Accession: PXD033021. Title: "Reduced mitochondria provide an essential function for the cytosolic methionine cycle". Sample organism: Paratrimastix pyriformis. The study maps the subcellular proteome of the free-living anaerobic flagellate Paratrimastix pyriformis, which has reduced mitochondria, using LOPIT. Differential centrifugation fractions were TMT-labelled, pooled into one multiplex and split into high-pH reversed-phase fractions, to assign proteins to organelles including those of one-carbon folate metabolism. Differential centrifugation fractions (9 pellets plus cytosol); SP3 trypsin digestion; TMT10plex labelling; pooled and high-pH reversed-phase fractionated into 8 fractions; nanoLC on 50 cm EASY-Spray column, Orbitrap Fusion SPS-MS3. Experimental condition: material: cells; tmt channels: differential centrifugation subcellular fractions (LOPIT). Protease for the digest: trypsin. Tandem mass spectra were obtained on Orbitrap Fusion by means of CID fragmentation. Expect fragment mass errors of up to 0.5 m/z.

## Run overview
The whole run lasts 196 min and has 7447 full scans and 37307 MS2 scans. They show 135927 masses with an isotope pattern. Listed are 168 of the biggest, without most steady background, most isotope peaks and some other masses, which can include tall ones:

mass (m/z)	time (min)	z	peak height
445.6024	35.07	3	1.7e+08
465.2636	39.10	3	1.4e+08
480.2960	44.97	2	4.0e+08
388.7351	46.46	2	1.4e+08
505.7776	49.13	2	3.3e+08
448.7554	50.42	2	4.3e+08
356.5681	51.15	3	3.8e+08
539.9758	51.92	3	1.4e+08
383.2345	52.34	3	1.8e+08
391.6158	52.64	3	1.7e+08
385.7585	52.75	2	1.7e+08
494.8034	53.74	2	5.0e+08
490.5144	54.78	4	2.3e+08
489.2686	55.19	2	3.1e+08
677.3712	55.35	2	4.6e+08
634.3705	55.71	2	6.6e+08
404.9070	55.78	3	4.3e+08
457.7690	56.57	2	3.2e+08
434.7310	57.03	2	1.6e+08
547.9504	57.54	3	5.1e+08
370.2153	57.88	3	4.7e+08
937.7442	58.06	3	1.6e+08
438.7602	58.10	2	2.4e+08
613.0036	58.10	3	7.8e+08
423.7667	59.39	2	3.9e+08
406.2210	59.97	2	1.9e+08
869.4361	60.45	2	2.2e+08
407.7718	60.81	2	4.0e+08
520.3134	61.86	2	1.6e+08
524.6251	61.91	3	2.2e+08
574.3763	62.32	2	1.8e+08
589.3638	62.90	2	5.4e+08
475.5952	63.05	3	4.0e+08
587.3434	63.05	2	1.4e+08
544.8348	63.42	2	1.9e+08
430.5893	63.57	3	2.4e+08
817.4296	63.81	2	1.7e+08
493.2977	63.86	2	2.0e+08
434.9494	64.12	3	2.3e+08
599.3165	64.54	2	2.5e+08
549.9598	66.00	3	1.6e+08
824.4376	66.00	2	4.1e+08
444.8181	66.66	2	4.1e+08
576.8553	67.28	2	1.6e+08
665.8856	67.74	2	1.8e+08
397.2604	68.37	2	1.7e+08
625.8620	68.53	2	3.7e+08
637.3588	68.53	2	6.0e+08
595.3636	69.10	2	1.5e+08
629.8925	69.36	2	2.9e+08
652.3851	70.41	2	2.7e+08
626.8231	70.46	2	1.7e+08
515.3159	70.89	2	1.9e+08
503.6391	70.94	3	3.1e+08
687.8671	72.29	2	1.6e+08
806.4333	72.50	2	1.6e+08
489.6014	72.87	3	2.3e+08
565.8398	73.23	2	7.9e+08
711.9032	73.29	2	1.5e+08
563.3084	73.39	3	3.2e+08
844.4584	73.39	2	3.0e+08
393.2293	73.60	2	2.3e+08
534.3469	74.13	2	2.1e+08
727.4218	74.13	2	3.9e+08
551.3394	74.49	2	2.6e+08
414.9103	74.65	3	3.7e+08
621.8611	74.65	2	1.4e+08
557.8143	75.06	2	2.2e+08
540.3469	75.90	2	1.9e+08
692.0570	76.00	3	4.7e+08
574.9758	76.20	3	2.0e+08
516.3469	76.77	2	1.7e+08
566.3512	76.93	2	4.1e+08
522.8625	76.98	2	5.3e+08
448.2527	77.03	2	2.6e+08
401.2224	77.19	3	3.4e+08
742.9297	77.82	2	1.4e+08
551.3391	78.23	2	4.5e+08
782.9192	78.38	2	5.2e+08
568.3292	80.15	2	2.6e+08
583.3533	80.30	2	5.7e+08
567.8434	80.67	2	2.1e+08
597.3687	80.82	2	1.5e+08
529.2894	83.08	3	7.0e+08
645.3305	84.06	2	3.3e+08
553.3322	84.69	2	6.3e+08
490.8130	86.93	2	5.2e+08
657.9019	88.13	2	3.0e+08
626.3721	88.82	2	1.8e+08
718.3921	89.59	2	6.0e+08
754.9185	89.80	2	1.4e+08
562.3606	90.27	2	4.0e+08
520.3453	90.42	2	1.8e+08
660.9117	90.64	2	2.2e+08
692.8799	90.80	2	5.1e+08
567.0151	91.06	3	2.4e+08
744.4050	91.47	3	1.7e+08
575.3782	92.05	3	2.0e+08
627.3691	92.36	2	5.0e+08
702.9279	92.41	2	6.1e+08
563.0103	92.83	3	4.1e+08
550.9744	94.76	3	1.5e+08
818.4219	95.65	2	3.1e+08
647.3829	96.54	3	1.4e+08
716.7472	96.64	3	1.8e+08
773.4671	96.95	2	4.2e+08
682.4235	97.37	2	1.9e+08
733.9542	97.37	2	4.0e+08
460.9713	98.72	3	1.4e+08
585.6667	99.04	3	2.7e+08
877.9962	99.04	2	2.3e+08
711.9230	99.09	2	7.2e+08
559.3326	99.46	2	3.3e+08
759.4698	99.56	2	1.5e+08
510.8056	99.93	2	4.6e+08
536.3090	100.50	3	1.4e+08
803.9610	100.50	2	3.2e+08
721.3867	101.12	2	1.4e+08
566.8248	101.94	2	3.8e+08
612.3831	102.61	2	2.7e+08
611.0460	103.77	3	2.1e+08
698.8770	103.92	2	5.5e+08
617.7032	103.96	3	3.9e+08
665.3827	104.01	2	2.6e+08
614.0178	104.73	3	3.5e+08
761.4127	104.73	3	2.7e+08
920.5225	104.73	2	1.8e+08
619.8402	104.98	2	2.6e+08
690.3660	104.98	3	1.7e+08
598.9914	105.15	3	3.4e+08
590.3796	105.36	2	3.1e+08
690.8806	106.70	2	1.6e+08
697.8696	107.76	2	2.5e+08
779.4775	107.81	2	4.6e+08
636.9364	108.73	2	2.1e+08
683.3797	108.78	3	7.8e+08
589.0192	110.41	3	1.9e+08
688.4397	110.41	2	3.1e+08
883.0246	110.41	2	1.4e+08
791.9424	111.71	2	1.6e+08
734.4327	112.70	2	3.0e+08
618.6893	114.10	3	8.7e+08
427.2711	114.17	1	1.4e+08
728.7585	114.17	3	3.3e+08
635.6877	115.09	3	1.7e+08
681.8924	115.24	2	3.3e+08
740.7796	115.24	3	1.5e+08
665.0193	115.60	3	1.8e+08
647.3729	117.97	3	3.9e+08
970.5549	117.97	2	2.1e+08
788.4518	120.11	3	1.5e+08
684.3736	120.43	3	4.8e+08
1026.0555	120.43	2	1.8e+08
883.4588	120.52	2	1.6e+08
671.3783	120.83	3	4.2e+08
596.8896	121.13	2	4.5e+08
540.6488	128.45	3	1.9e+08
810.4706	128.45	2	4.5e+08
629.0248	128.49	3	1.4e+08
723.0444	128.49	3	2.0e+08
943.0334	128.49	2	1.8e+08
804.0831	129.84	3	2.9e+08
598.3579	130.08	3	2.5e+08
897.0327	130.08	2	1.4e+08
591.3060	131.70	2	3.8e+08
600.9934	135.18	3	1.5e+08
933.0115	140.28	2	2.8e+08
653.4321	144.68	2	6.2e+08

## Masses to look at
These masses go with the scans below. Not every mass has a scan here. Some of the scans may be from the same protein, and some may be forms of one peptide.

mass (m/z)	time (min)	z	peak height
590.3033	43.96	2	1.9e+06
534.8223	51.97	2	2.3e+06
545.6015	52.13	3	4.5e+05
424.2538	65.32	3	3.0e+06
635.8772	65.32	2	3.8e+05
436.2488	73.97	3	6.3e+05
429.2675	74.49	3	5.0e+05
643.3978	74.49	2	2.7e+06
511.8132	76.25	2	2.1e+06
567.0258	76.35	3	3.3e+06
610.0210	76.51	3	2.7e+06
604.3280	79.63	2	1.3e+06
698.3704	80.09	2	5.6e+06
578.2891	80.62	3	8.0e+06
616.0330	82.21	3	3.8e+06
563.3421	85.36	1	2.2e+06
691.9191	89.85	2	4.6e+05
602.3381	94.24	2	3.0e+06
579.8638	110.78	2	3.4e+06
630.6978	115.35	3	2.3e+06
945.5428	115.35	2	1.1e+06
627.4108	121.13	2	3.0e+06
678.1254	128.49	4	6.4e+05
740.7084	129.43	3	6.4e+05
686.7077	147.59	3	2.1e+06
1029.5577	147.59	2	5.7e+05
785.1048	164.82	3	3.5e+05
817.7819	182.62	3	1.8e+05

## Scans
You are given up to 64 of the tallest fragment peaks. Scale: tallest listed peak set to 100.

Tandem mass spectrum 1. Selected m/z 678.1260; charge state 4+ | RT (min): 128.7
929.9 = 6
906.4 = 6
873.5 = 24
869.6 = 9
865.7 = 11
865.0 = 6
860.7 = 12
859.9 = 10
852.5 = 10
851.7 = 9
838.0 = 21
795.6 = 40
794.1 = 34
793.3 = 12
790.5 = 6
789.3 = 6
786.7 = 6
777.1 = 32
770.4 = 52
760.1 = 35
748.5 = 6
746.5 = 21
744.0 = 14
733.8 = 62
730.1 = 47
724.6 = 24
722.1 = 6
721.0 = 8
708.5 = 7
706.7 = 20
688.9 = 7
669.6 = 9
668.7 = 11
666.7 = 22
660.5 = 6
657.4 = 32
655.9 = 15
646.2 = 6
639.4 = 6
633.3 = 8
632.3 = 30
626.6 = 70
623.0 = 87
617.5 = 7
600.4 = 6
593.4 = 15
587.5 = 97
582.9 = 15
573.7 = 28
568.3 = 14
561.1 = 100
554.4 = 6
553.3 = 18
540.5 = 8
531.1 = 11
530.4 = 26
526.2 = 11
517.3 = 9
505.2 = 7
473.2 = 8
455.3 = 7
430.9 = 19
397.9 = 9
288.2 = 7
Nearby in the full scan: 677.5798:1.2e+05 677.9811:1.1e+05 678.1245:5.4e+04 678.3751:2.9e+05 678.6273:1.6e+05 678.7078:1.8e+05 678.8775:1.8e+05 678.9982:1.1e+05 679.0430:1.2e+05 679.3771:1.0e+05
Labelled peaks:
b6++ or y8++: 430.9
y5: 553.3
y5 isotope: 554.4
b8++: 561.1
y11++: 587.5
b3: 593.4
y12++: 623.0
b9++: 626.6
y20+++: 706.7
b11-H2O++: 724.6
y14++: 730.1
b11++: 733.8
b12-H2O++: 760.1
y15++: 795.6
y16++: 859.9
Assignment: [+229.1629]-HILPVAMEMLTAPTDAVHPPIAR (35%)
From: E3 ubiquitin-protein ligase (PAPYR_3188, A0ABQ8UN07), if the peptide is right

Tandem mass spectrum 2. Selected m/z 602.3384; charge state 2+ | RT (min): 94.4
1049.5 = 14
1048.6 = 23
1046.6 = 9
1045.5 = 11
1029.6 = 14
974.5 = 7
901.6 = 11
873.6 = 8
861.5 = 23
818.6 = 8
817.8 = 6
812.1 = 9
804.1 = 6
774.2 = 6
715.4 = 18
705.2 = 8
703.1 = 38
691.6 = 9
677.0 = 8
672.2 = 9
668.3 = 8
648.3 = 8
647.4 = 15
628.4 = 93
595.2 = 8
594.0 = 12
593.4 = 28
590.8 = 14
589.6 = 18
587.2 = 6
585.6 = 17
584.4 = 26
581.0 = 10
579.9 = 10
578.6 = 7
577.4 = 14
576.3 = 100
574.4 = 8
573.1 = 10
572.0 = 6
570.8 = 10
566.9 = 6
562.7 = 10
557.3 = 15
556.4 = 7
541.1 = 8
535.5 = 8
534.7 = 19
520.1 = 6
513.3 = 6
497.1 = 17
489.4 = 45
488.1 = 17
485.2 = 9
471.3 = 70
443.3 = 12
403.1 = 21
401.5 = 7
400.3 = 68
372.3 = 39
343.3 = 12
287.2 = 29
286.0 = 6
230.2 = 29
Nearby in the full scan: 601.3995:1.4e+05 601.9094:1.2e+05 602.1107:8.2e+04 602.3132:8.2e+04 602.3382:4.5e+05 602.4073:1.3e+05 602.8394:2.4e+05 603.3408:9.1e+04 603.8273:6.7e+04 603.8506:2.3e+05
Labelled peaks:
b1: 343.3
a2: 372.3
b2: 400.3
b2 isotope: 401.5
y3-H2O: 471.3
y3: 489.4
b3: 513.3
y4: 576.3
y4 isotope: 577.4
precursor-H2O++: 593.4
b4: 628.4
b5: 715.4
y7: 861.5
b6: 901.6
b7: 1029.6
Assignment: [+229.1629]-LGLDSWQR (99%)
From: E3 ubiquitin-protein ligase (PAPYR_3188, A0ABQ8UN07)

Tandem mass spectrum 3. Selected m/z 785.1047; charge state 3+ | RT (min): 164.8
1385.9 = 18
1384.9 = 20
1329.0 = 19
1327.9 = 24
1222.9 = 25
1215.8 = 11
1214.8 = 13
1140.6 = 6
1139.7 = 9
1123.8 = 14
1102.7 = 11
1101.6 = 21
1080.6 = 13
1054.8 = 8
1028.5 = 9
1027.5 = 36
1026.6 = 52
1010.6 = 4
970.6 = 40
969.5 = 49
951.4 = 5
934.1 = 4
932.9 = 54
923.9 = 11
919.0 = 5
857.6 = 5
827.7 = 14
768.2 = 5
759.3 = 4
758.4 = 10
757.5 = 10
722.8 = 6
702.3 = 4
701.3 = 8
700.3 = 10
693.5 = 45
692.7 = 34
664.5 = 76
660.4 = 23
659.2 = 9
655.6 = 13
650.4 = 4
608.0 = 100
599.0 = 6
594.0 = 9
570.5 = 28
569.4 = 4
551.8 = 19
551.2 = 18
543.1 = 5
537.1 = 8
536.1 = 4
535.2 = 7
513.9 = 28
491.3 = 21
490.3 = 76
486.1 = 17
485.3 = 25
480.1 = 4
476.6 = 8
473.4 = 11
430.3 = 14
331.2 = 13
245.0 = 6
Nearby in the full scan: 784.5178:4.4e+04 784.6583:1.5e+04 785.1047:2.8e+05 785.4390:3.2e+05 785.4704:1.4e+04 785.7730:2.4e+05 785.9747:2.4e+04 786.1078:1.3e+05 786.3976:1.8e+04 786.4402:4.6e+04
Labelled peaks:
y9++: 485.3
y4: 490.3
y4 isotope: 491.3
y10++: 513.9
y11++ or b3: 570.5
b9++: 608.0
b10-H2O++: 655.6
b10++: 664.5
b11++: 692.7
y7: 757.5
b14++: 827.7
b6: 857.6
b16++: 932.9
y9-H2O: 951.4
y9: 969.5
y10: 1026.6
y10 isotope: 1027.5
b18++: 1054.8
b8: 1101.6
b8 isotope: 1102.7
y11: 1139.7
y11 isotope: 1140.6
b9: 1214.8
b9 isotope: 1215.8
b10: 1327.9
b10 isotope: 1329.0
b11: 1384.9
b11 isotope: 1385.9
Assignment: [+229.1629]-VLQSSLDEILGPDGPIPFAR (90%)
From: E3 ubiquitin-protein ligase (PAPYR_3188, A0ABQ8UN07)

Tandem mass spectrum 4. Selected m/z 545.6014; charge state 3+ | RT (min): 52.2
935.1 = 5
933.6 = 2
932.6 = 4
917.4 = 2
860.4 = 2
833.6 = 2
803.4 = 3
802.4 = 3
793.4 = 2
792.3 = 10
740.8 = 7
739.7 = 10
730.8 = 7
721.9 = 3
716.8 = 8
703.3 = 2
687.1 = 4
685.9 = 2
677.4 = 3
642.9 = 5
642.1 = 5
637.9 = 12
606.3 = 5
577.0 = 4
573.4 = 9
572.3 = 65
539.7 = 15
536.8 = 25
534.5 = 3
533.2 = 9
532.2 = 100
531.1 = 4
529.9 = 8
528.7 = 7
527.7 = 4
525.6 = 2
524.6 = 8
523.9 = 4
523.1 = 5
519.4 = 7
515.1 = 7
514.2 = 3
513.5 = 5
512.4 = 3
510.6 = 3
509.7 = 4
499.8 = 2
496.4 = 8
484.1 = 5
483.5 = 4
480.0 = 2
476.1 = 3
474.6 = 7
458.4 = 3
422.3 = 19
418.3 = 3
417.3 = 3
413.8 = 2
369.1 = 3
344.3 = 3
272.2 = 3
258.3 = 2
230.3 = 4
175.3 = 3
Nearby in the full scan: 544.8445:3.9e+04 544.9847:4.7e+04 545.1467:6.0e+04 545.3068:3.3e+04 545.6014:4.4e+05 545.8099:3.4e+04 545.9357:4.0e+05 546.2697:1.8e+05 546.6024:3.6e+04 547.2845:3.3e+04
Labelled peaks:
y6++: 422.3
b8++: 532.2
precursor-H2O+++: 539.7
y4: 572.3
y4 isotope: 573.4
b4: 606.3
b10++: 637.9
b5: 677.4
y5: 687.1
b6: 792.3
b6 isotope: 793.4
Assignment: [+229.1629]-TSMGADRDPNWR (99%)
From: E3 ubiquitin-protein ligase (PAPYR_3188, A0ABQ8UN07)

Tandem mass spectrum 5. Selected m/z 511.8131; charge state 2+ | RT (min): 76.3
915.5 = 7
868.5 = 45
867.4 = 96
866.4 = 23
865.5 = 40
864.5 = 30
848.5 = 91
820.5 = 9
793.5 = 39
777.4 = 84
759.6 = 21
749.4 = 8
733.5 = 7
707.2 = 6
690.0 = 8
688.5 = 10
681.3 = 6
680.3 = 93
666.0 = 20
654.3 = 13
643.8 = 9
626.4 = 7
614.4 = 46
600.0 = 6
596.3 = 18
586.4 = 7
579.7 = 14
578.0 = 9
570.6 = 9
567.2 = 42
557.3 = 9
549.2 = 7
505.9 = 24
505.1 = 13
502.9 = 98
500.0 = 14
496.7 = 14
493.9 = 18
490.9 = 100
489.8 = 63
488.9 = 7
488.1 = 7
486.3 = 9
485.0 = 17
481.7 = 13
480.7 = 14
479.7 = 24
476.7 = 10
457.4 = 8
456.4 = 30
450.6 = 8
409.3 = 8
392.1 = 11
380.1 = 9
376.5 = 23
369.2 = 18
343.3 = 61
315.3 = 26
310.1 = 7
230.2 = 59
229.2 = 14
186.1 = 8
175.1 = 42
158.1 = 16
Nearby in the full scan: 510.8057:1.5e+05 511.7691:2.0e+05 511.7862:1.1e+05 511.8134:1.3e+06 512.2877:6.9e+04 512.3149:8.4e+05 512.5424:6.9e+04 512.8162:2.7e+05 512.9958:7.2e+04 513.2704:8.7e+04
Labelled peaks:
y1-NH3: 158.1
y1: 175.1
a1: 315.3
b1: 343.3
y3: 409.3
b2: 456.4
b2 isotope: 457.4
precursor-H2O++: 502.9
y5-H2O: 549.2
y5: 567.2
a4: 586.4
b4-H2O: 596.3
b4: 614.4
y6: 680.3
y6 isotope: 681.3
a5: 749.4
b5: 777.4
a6: 820.5
b6: 848.5
Assignment: [+229.1629]-LLGTYAR (75%)
From: E3 ubiquitin-protein ligase (PAPYR_3188, A0ABQ8UN07), if the peptide is right

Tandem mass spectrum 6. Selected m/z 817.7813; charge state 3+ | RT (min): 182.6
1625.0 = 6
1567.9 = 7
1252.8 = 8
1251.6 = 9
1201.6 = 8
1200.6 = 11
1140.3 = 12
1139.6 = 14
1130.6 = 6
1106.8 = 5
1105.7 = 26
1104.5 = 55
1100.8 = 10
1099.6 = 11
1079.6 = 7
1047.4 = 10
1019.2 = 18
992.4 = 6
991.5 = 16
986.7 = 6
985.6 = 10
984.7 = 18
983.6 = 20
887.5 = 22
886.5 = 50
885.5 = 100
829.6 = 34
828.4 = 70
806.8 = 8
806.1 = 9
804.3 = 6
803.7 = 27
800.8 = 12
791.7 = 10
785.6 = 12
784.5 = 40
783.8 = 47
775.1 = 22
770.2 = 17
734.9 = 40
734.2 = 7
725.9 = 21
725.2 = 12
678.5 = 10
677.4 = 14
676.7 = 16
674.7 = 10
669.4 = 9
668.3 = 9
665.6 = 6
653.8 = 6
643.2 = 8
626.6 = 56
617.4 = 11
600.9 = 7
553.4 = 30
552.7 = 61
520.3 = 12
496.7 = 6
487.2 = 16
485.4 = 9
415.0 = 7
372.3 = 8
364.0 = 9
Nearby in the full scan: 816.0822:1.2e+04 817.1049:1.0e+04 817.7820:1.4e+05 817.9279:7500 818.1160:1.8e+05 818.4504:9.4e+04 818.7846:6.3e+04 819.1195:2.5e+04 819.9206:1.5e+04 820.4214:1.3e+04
Labelled peaks:
b2: 372.3
b3: 485.4
y5: 487.2
b9++: 552.7
y12++: 600.9
b10++: 626.6
b5: 643.2
y13++: 674.7
b11++: 676.7
b12++: 734.9
b13-H2O++: 775.1
b13++: 783.8
y8: 828.4
y9: 885.5
y9 isotope: 886.5
b8: 991.5
b8 isotope: 992.4
b19++: 1047.4
y11: 1099.6
y11 isotope: 1100.8
b9: 1104.5
y12: 1200.6
y12 isotope: 1201.6
b10: 1251.6
Assignment: [+229.1629]-AAIGTFSNIFTDVGPMLAGLAR (99%)
From: E3 ubiquitin-protein ligase (PAPYR_3188, A0ABQ8UN07)

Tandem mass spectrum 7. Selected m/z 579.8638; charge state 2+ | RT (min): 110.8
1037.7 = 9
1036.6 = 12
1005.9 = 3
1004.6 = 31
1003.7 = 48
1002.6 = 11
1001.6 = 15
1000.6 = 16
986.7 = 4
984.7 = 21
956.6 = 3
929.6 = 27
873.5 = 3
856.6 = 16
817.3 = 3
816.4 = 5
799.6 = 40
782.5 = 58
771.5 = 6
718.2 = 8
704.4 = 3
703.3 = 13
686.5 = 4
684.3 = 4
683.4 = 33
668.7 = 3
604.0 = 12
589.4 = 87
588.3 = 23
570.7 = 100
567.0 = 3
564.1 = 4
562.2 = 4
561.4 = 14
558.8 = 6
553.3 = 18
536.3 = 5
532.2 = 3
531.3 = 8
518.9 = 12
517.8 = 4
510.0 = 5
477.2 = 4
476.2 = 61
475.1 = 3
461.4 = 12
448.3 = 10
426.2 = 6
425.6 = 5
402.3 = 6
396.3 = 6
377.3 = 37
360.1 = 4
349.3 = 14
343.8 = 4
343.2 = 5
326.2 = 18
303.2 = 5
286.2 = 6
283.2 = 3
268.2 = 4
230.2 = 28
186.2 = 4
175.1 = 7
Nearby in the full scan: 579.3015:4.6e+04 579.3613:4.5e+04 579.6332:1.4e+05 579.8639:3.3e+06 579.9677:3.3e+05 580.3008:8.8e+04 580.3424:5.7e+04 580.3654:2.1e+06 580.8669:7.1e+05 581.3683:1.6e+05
Labelled peaks:
y1: 175.1
y2-NH3: 286.2
y2: 303.2
y3-NH3: 343.2
a1: 349.3
y3: 360.1
b1: 377.3
a2: 448.3
b2: 476.2
b2 isotope: 477.2
y5-NH3: 553.3
a3: 561.4
precursor-H2O++: 570.7
b3: 589.4
y6: 683.4
y6 isotope: 684.3
b4: 686.5
a5: 771.5
y7: 782.5
b5: 799.6
b6: 856.6
a7: 956.6
b7: 984.7
Assignment: [+229.1629]-FVLPLGQR (99%)
From: E3 ubiquitin-protein ligase (PAPYR_3188, A0ABQ8UN07)

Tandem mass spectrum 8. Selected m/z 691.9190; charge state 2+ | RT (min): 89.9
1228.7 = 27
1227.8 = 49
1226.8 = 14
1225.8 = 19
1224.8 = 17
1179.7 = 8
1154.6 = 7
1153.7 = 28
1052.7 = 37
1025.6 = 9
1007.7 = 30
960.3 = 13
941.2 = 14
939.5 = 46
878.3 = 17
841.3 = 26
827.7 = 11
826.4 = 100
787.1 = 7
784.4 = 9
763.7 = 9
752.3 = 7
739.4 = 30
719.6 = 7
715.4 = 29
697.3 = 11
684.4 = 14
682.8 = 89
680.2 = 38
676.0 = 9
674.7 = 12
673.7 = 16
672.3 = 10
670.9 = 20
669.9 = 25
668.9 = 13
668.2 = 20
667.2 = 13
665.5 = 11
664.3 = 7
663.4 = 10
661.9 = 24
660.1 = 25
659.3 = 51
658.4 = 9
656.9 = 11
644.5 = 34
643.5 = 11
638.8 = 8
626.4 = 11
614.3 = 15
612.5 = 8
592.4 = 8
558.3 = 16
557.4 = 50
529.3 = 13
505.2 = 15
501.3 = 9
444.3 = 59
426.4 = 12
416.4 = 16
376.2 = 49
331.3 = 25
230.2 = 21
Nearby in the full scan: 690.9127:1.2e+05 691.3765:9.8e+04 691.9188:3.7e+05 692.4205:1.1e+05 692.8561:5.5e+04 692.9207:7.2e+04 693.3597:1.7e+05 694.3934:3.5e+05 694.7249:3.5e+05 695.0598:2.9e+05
Labelled peaks:
b1: 331.3
y1: 376.2
a2: 416.4
b2-H2O: 426.4
b2: 444.3
y2: 505.2
a3: 529.3
b3: 557.4
b3 isotope: 558.3
b4-H2O: 626.4
b4: 644.5
precursor-H2O++: 682.8
b5: 715.4
y4: 739.4
y5: 826.4
y6: 939.5
y7: 1052.7
Assignment: [+229.1629]-TLISAYEK[+229.1629] (99%)
From: E3 ubiquitin-protein ligase (PAPYR_3188, A0ABQ8UN07)

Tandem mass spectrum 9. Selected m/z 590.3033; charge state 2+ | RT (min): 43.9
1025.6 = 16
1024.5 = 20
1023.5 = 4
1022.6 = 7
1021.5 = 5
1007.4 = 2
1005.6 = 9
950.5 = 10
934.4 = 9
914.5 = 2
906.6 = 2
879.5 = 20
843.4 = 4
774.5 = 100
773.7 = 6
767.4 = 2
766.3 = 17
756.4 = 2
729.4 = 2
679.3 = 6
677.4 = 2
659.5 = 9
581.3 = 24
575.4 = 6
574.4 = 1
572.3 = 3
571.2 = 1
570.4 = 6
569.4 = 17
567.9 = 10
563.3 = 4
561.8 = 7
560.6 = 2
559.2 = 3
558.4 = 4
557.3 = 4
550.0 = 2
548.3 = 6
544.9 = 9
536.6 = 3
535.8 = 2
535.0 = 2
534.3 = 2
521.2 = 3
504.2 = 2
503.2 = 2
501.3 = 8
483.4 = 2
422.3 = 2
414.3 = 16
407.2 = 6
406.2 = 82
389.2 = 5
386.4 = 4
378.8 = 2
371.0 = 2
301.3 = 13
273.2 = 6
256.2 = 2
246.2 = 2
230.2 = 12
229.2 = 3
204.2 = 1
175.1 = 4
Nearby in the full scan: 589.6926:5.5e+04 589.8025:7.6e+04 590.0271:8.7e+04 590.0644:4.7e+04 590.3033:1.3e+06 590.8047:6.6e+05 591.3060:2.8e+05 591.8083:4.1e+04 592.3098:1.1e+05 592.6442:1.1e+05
Labelled peaks:
y1: 175.1
y2-NH3: 229.2
y2: 246.2
a1: 273.2
b1: 301.3
a2: 386.4
y3-NH3: 389.2
y3: 406.2
y3 isotope: 407.2
b2: 414.3
b3-H2O: 483.4
b3: 501.3
y4-H2O: 503.2
y4: 521.2
precursor-H2O++: 581.3
b5: 659.5
y6: 679.3
y7: 766.3
y7 isotope: 767.4
b6: 774.5
y8: 879.5
b7: 934.4
b8: 1005.6
Assignment: [+229.1629]-ALSSADC[+57.0215]AR (99%)
From: E3 ubiquitin-protein ligase (PAPYR_3188, A0ABQ8UN07)

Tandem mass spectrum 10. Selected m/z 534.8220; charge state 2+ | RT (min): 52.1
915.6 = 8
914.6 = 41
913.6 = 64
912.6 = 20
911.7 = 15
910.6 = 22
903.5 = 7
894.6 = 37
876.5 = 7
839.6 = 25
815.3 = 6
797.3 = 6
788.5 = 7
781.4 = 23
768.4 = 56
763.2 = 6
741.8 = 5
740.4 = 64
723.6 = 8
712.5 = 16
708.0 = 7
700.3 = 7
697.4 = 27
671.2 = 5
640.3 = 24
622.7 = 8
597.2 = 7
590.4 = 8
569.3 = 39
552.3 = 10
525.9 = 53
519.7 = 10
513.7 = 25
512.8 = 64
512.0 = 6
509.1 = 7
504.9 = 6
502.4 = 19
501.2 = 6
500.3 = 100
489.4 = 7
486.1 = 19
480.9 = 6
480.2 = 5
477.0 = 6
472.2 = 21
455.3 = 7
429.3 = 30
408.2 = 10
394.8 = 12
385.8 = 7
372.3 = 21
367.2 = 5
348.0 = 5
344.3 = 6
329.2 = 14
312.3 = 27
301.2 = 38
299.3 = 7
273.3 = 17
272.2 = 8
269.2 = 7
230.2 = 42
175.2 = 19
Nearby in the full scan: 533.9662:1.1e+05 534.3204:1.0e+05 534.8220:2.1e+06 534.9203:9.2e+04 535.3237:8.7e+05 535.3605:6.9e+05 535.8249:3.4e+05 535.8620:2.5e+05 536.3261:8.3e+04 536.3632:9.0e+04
Labelled peaks:
y1: 175.2
a1: 273.3
b1: 301.2
a2: 344.3
b2: 372.3
b3: 429.3
y4-NH3: 455.3
y4: 472.2
b4: 500.3
b4 isotope: 501.2
precursor-H2O++: 525.9
y5-NH3: 552.3
y5: 569.3
b5: 597.2
y6: 640.3
y7: 697.4
y8: 768.4
b7: 781.4
b8-H2O: 876.5
b8: 894.6
Assignment: [+229.1629]-AAGAPPSIR (99%)
From: E3 ubiquitin-protein ligase (PAPYR_3188, A0ABQ8UN07)

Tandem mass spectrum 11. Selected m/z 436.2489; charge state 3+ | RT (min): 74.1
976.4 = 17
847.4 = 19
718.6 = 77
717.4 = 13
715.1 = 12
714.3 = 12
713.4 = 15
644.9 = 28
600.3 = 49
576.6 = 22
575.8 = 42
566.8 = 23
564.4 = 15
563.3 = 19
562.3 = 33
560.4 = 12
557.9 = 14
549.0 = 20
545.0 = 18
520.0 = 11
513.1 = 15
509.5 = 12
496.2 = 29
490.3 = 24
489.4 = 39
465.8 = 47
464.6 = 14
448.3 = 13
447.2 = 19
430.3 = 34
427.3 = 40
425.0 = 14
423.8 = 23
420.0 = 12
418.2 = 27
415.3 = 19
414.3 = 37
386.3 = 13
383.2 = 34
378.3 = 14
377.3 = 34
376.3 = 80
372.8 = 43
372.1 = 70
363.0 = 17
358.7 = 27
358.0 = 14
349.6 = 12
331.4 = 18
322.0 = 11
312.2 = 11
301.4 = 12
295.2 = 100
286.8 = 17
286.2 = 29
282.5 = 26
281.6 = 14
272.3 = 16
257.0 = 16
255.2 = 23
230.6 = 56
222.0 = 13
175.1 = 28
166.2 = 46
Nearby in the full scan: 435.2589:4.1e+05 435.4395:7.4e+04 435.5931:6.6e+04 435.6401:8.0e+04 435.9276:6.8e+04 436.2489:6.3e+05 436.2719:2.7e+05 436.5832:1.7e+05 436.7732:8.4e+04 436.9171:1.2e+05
Labelled peaks:
y2++: 166.2
y1: 175.1
y4++: 295.2
y2: 331.4
precursor-H2O+++: 430.3
y7++: 465.8
b7++: 566.8
b4: 718.6
b5: 847.4
b6: 976.4
Assignment: [+229.1629]-FLLDEERR (75%)
From: E3 ubiquitin-protein ligase (PAPYR_3188, A0ABQ8UN07), if the peptide is right

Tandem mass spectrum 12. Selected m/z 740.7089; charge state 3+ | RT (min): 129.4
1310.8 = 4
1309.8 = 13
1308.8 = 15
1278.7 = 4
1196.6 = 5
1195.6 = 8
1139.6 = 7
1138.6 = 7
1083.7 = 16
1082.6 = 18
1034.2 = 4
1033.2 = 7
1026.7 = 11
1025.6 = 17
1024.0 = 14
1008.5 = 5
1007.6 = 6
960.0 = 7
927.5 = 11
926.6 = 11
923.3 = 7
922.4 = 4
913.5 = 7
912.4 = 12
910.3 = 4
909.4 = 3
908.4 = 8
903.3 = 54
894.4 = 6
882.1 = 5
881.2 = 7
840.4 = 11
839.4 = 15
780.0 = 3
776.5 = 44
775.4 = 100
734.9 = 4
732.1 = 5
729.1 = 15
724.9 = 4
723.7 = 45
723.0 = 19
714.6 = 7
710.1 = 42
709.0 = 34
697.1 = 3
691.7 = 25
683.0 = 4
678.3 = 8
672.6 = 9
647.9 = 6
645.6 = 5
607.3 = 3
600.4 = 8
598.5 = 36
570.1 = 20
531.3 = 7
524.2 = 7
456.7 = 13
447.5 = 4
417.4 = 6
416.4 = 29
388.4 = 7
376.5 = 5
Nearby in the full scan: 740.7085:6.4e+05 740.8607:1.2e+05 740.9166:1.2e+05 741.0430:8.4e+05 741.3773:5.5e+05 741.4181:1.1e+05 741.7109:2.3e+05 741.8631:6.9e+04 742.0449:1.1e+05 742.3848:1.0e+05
Labelled peaks:
y6++: 388.4
y3: 416.4
y3 isotope: 417.4
y7++: 456.7
y4: 531.3
y9++: 570.1
y10++: 598.5
y11++: 647.9
y5: 678.3
y12++: 691.7
b10++: 723.7
y6: 775.4
y6 isotope: 776.5
b4: 839.4
b13++: 903.3
b5-H2O: 908.4
b5-H2O isotope: 909.4
y7: 912.4
y7 isotope: 913.5
b5: 926.6
b6-H2O: 1007.6
b6-H2O isotope: 1008.5
b15++: 1024.0
b6: 1025.6
b6 isotope: 1026.7
b7: 1082.6
y9: 1138.6
y10: 1195.6
y10 isotope: 1196.6
b9: 1308.8
b9 isotope: 1309.8
Assignment: [+229.1629]-FFWESVGPEHPFDIQR (99%)
From: E3 ubiquitin-protein ligase (PAPYR_3188, A0ABQ8UN07)

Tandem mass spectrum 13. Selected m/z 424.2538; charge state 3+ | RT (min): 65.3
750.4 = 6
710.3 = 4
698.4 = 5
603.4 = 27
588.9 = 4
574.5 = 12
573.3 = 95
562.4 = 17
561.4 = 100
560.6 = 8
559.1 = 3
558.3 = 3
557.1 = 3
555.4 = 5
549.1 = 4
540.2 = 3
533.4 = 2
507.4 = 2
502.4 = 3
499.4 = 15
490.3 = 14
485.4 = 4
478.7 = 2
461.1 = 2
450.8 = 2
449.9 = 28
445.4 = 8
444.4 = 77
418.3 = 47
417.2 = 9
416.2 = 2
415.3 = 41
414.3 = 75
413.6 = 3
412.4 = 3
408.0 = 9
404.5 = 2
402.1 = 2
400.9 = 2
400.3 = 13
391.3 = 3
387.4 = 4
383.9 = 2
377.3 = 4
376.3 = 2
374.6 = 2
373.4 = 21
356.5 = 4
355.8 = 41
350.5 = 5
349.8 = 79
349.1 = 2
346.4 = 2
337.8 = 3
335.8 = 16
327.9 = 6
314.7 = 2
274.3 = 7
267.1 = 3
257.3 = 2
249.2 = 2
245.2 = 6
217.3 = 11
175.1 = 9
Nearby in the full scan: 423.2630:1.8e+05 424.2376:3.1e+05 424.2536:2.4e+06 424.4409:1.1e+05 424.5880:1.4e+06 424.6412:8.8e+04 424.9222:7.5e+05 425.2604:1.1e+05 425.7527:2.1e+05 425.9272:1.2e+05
Labelled peaks:
y1: 175.1
y2: 274.3
b4++: 349.8
y6++: 355.8
y3: 373.4
b1: 377.3
y7++: 391.3
b5++: 414.3
precursor-H2O+++: 418.3
y4: 444.4
y4 isotope: 445.4
b6++: 449.9
b2: 490.3
b7++: 499.4
a3: 533.4
y5-H2O: 555.4
b3: 561.4
b3 isotope: 562.4
y5: 573.3
y5 isotope: 574.5
b4: 698.4
y6: 710.3
Assignment: [+229.1629]-FLAHEAVVR (99%)
From: E3 ubiquitin-protein ligase (PAPYR_3188, A0ABQ8UN07)

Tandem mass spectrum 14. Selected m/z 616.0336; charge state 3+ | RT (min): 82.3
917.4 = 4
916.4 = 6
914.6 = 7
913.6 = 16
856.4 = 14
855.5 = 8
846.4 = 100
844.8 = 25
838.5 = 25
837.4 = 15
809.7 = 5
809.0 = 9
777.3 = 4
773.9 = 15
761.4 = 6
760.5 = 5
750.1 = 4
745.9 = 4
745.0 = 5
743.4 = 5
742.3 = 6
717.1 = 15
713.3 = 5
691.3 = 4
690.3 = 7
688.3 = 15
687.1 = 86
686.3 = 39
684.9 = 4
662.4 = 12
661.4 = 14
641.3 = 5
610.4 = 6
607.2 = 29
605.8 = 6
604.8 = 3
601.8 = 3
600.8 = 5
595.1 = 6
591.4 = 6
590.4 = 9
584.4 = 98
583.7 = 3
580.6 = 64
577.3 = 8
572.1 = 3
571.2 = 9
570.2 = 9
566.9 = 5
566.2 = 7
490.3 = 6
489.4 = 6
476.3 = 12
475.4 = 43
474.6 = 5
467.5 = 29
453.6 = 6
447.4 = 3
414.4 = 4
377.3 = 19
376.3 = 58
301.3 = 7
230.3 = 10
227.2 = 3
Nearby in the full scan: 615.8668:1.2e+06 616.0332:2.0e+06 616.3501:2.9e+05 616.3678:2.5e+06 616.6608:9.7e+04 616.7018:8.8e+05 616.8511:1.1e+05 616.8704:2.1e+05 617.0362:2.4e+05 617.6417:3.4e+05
Labelled peaks:
b1: 301.3
y1: 376.3
y1 isotope: 377.3
b2: 414.4
b6++: 467.5
y2: 475.4
y2 isotope: 476.3
b3: 577.3
b8++: 580.6
y3: 590.4
b10++: 686.3
y10++: 717.1
y11++: 773.9
y6: 913.6
y6 isotope: 914.6
Assignment: [+229.1629]-AIYLSRPEPDVK[+229.1629] (99%)
From: E3 ubiquitin-protein ligase (PAPYR_3188, A0ABQ8UN07)

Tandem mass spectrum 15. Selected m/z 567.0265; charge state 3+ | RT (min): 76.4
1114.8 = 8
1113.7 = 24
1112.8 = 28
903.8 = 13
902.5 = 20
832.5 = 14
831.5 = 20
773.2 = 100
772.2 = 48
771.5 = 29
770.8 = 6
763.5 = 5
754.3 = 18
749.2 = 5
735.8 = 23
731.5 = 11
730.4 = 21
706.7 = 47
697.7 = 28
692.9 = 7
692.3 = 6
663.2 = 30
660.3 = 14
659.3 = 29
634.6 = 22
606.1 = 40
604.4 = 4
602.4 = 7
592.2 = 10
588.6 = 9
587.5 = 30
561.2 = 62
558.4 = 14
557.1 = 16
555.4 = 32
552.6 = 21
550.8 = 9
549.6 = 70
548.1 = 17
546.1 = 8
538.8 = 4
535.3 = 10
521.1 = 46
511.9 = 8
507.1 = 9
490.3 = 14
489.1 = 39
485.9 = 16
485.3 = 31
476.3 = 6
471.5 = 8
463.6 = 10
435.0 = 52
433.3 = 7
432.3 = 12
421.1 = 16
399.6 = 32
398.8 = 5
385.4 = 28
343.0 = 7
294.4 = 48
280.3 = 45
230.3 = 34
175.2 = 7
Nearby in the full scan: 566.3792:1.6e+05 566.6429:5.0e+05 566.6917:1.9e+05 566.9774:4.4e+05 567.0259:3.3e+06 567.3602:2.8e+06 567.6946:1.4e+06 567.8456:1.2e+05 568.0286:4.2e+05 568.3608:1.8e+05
Labelled peaks:
y1: 175.2
b1++: 294.4
b2++: 343.0
b3++: 399.6
y4: 432.3
b4++: 435.0
b5++: 485.3
y5: 489.1
y5 isotope: 490.3
b6-H2O++: 511.9
b6++: 521.1
b7++: 549.6
y12++: 557.1
precursor-H2O+++: 561.2
b1: 587.5
b1 isotope: 588.6
y6: 602.4
b8++: 606.1
b9++: 634.6
y7: 659.3
y7 isotope: 660.3
b10++: 663.2
b11-H2O++: 697.7
b11++: 706.7
y8: 730.4
y8 isotope: 731.5
y9: 831.5
y9 isotope: 832.5
y10: 902.5
y12: 1112.8
y12 isotope: 1113.7
Assignment: [+229.1629]-K[+229.1629]PIATAGLGGSLR (99%)
From: E3 ubiquitin-protein ligase (PAPYR_3188, A0ABQ8UN07)

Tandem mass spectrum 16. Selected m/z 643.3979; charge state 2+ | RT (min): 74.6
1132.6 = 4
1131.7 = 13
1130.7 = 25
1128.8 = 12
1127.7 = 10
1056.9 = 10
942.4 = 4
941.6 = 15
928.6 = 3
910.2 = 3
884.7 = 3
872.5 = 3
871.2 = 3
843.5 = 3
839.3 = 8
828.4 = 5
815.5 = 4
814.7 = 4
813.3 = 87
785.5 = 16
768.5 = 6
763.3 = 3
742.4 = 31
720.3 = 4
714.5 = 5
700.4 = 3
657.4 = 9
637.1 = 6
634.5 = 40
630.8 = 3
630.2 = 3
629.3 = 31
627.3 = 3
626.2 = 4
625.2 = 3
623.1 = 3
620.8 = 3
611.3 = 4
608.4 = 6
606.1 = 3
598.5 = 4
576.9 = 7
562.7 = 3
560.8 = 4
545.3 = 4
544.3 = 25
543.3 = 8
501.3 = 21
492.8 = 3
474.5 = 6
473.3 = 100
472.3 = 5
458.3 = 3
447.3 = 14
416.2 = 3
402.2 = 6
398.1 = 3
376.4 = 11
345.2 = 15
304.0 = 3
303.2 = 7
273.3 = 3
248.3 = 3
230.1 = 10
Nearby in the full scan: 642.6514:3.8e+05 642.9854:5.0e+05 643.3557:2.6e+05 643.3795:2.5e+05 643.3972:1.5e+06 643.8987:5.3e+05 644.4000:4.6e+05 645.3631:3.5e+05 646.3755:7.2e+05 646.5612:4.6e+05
Labelled peaks:
b1: 345.2
y1: 376.4
b2: 402.2
y2 or a3: 473.3
b3: 501.3
y3: 544.3
y3 isotope: 545.3
b4-H2O: 611.3
b4: 629.3
b4 isotope: 630.2
precursor-H2O++: 634.5
y4: 657.4
a5: 714.5
b5: 742.4
y5-NH3: 768.5
y5: 785.5
b6: 813.3
y6: 884.7
y7: 941.6
Assignment: [+229.1629]-DGVQLAPK[+229.1629] (99%)
From: E3 ubiquitin-protein ligase (PAPYR_3188, A0ABQ8UN07)

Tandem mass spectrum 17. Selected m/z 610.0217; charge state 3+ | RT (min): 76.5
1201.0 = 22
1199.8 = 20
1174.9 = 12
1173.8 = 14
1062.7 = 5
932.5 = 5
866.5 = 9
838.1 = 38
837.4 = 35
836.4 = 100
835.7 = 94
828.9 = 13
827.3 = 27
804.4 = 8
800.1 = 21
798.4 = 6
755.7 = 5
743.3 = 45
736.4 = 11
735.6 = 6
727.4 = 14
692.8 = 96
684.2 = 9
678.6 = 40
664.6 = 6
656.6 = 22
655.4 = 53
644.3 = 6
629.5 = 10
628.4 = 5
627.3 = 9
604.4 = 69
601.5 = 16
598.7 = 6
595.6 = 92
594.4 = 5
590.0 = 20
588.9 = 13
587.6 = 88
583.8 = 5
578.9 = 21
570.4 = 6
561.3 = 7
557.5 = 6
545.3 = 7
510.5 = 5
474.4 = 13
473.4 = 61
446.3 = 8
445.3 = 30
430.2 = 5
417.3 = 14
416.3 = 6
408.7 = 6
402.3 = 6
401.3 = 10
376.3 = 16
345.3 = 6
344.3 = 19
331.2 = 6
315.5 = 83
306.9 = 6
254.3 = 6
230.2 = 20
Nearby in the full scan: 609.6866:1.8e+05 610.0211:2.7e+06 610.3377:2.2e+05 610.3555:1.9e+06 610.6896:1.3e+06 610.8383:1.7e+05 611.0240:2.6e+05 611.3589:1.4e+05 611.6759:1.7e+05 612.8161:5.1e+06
Labelled peaks:
y3++: 315.5
b1: 344.3
y1: 376.3
a2: 417.3
b2: 445.3
b2 isotope: 446.3
y2: 473.4
y2 isotope: 474.4
y7++: 510.5
y9++: 587.6
precursor-H2O+++: 604.4
y3: 629.5
b4: 655.4
b11++: 678.6
y11++: 692.8
y12++: 743.3
y5-NH3: 798.4
b7: 866.5
y9: 1173.8
y9 isotope: 1174.9
b10: 1199.8
Assignment: [+229.1629]-NTPLPGGFADRPK[+229.1629] (99%)
From: E3 ubiquitin-protein ligase (PAPYR_3188, A0ABQ8UN07)

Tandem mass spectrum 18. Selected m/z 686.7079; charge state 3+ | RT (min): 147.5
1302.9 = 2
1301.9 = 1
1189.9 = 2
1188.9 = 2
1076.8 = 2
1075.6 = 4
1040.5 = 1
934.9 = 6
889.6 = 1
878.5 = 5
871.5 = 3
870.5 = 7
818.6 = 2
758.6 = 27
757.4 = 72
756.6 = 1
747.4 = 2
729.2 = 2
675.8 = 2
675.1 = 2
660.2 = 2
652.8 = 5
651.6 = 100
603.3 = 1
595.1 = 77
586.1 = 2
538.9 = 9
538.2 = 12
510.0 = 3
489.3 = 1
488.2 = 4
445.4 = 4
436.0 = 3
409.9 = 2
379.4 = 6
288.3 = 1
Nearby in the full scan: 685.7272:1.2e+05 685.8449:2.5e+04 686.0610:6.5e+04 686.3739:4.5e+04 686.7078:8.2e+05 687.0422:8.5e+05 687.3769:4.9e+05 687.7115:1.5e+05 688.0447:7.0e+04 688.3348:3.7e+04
Labelled peaks:
y7++: 379.4
y8++: 436.0
b7++: 445.4
y4: 488.2
y4 isotope: 489.3
b8++: 510.0
b9++: 538.2
b10++: 595.1
y5: 603.3
b11++: 651.6
b5: 747.4
y7: 757.4
y7 isotope: 758.6
b6: 818.6
y8: 870.5
y10: 1040.5
b9: 1075.6
b9 isotope: 1076.8
b11: 1301.9
Assignment: [+229.1629]-SFLGLAAEGLLPGDPESR (99%)
From: E3 ubiquitin-protein ligase (PAPYR_3188, A0ABQ8UN07)

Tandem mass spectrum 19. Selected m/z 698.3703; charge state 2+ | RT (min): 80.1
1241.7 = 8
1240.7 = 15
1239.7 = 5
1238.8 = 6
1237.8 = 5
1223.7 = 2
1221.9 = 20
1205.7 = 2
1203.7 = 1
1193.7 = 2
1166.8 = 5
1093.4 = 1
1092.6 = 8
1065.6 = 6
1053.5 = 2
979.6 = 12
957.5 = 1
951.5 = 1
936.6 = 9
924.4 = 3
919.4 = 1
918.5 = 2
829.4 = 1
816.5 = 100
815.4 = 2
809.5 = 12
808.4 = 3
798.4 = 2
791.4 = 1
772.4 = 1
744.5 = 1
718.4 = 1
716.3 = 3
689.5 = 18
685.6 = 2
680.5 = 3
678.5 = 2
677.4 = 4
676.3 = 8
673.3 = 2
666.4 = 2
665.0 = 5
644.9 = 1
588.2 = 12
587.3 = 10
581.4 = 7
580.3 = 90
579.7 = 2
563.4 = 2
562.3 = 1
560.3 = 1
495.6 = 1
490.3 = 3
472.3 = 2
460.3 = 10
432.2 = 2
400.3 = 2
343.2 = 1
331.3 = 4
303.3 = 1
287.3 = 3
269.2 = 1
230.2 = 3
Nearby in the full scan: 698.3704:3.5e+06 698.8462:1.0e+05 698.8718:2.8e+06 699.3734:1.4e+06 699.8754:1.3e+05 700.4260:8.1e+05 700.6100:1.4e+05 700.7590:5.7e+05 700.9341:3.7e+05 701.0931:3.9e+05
Labelled peaks:
y2-NH3: 287.3
b1: 331.3
a2: 432.2
b2: 460.3
y4: 580.3
y4 isotope: 581.4
b3: 588.2
precursor-H2O++: 689.5
y6: 808.4
b5: 816.5
y7: 936.6
b6: 979.6
y8: 1065.6
b7: 1092.6
b8: 1221.9
Assignment: [+229.1629]-TEQIDYLER (99%)
From: E3 ubiquitin-protein ligase (PAPYR_3188, A0ABQ8UN07)

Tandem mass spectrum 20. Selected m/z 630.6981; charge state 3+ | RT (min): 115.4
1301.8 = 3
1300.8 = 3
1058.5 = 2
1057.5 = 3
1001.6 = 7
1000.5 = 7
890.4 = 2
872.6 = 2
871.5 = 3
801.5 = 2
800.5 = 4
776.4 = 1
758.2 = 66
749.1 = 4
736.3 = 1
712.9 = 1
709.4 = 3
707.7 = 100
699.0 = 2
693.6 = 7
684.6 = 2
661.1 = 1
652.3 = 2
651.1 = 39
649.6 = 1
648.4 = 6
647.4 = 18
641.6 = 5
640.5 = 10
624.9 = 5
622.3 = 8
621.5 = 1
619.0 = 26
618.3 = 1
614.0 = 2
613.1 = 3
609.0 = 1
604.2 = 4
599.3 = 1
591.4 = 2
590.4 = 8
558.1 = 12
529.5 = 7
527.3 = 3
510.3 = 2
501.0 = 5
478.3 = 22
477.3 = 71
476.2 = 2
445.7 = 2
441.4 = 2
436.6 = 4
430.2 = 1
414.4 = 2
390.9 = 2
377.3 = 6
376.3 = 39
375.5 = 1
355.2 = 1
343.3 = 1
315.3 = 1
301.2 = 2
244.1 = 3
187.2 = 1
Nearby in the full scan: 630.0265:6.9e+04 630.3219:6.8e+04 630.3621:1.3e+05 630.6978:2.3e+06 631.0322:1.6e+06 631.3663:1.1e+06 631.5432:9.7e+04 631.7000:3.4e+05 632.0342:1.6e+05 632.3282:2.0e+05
Labelled peaks:
y1: 376.3
y1 isotope: 377.3
y2: 477.3
y2 isotope: 478.3
b7++: 501.0
b3: 527.3
b8++: 529.5
b9++: 558.1
y3: 590.4
y3 isotope: 591.4
b4: 640.5
b4 isotope: 641.6
y4: 647.4
y4 isotope: 648.4
b11++: 651.1
b12++: 707.7
b13++: 758.2
b5: 800.5
b5 isotope: 801.5
b6: 871.5
b6 isotope: 872.6
b7: 1000.5
b8: 1057.5
b8 isotope: 1058.5
b11: 1300.8
b11 isotope: 1301.8
Assignment: [+229.1629]-LALIC[+57.0215]AEGGEGITK[+229.1629] (99%)
From: E3 ubiquitin-protein ligase (PAPYR_3188, A0ABQ8UN07)

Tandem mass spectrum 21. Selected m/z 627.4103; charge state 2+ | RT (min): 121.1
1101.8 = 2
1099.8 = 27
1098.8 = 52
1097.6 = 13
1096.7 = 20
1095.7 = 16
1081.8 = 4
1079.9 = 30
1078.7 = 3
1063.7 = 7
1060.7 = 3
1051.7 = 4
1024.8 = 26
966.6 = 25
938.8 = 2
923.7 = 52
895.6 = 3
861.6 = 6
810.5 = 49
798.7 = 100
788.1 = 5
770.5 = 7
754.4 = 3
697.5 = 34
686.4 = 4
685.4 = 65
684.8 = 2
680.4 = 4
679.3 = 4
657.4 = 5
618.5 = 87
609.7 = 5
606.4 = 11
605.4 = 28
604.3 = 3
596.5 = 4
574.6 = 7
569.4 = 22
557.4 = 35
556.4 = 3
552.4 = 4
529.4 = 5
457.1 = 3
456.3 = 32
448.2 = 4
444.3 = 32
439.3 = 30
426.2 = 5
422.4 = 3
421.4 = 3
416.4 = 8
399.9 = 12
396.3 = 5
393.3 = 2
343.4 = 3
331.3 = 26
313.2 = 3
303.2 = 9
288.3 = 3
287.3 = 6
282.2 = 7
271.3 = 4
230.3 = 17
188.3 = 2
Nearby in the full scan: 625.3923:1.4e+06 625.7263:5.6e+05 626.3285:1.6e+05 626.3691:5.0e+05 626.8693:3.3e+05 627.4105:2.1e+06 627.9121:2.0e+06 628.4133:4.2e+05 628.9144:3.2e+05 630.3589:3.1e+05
Labelled peaks:
y2-NH3: 271.3
y2: 288.3
a1: 303.2
b1: 331.3
a2: 416.4
b2-H2O: 426.2
y4-NH3: 439.3
b2: 444.3
y4: 456.3
a3: 529.4
y5-NH3: 552.4
b3: 557.4
y5: 569.4
precursor-H2O++: 618.5
a4: 657.4
y6-NH3: 680.4
b4: 685.4
b4 isotope: 686.4
y6: 697.5
b5: 798.7
y7: 810.5
b6: 895.6
y8: 923.7
b7: 966.6
a8: 1051.7
b8: 1079.9
Assignment: [+229.1629]-TLLQLPALR (99%)
From: E3 ubiquitin-protein ligase (PAPYR_3188, A0ABQ8UN07)

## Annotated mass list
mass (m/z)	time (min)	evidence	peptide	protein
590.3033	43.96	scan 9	[+229.1629]-ALSSADC[+57.0215]AR	E3 ubiquitin-protein ligase (A0ABQ8UN07)
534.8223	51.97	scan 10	[+229.1629]-AAGAPPSIR	E3 ubiquitin-protein ligase (A0ABQ8UN07)
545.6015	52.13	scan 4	[+229.1629]-TSMGADRDPNWR	E3 ubiquitin-protein ligase (A0ABQ8UN07)
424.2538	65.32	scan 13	[+229.1629]-FLAHEAVVR	E3 ubiquitin-protein ligase (A0ABQ8UN07)
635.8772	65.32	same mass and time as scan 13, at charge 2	[+229.1629]-FLAHEAVVR	E3 ubiquitin-protein ligase (A0ABQ8UN07)
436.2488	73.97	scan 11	[+229.1629]-FLLDEERR (uncertain)	E3 ubiquitin-protein ligase (A0ABQ8UN07), if the peptide is right
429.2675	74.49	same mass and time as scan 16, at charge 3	[+229.1629]-DGVQLAPK[+229.1629]	E3 ubiquitin-protein ligase (A0ABQ8UN07)
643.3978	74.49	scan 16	[+229.1629]-DGVQLAPK[+229.1629]	E3 ubiquitin-protein ligase (A0ABQ8UN07)
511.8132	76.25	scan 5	[+229.1629]-LLGTYAR (uncertain)	E3 ubiquitin-protein ligase (A0ABQ8UN07), if the peptide is right
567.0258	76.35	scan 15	[+229.1629]-K[+229.1629]PIATAGLGGSLR	E3 ubiquitin-protein ligase (A0ABQ8UN07)
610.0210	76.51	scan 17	[+229.1629]-NTPLPGGFADRPK[+229.1629]	E3 ubiquitin-protein ligase (A0ABQ8UN07)
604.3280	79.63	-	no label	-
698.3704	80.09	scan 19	[+229.1629]-TEQIDYLER	E3 ubiquitin-protein ligase (A0ABQ8UN07)
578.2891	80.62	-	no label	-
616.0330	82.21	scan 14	[+229.1629]-AIYLSRPEPDVK[+229.1629]	E3 ubiquitin-protein ligase (A0ABQ8UN07)
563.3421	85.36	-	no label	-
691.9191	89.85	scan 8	[+229.1629]-TLISAYEK[+229.1629]	E3 ubiquitin-protein ligase (A0ABQ8UN07)
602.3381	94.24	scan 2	[+229.1629]-LGLDSWQR	E3 ubiquitin-protein ligase (A0ABQ8UN07)
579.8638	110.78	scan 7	[+229.1629]-FVLPLGQR	E3 ubiquitin-protein ligase (A0ABQ8UN07)
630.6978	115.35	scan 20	[+229.1629]-LALIC[+57.0215]AEGGEGITK[+229.1629]	E3 ubiquitin-protein ligase (A0ABQ8UN07)
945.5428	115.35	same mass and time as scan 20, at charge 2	[+229.1629]-LALIC[+57.0215]AEGGEGITK[+229.1629]	E3 ubiquitin-protein ligase (A0ABQ8UN07)
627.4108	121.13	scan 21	[+229.1629]-TLLQLPALR	E3 ubiquitin-protein ligase (A0ABQ8UN07)
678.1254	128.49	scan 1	[+229.1629]-HILPVAMEMLTAPTDAVHPPIAR (only a guess)	E3 ubiquitin-protein ligase (A0ABQ8UN07), if the peptide is right
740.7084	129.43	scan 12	[+229.1629]-FFWESVGPEHPFDIQR	E3 ubiquitin-protein ligase (A0ABQ8UN07)
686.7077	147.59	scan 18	[+229.1629]-SFLGLAAEGLLPGDPESR	E3 ubiquitin-protein ligase (A0ABQ8UN07)
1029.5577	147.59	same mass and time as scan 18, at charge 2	[+229.1629]-SFLGLAAEGLLPGDPESR	E3 ubiquitin-protein ligase (A0ABQ8UN07)
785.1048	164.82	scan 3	[+229.1629]-VLQSSLDEILGPDGPIPFAR	E3 ubiquitin-protein ligase (A0ABQ8UN07)
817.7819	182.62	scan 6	[+229.1629]-AAIGTFSNIFTDVGPMLAGLAR	E3 ubiquitin-protein ligase (A0ABQ8UN07)

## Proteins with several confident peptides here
- Scans 2, 3, 4, 6, 7, 8, 9, 10, 12, 13, 14, 15, 16, 17, 18, 19, 20 and 21: 18 peptides of E3 ubiquitin-protein ligase (PAPYR_3188, A0ABQ8UN07). These scans cover residues 723-731, 784-791, 1495-1508, 1712-1720, 1767-1775, 1865-1876, 2210-2218, 2372-2383, 2784-2805, 2959-2978, 3227-3242, 3304-3311, 3349-3357, 3564-3581, 3706-3713, 4159-4166, 4579-4591 and 4805-4817 of its 4819 residues. Scans 1, 5 and 11 may belong here too.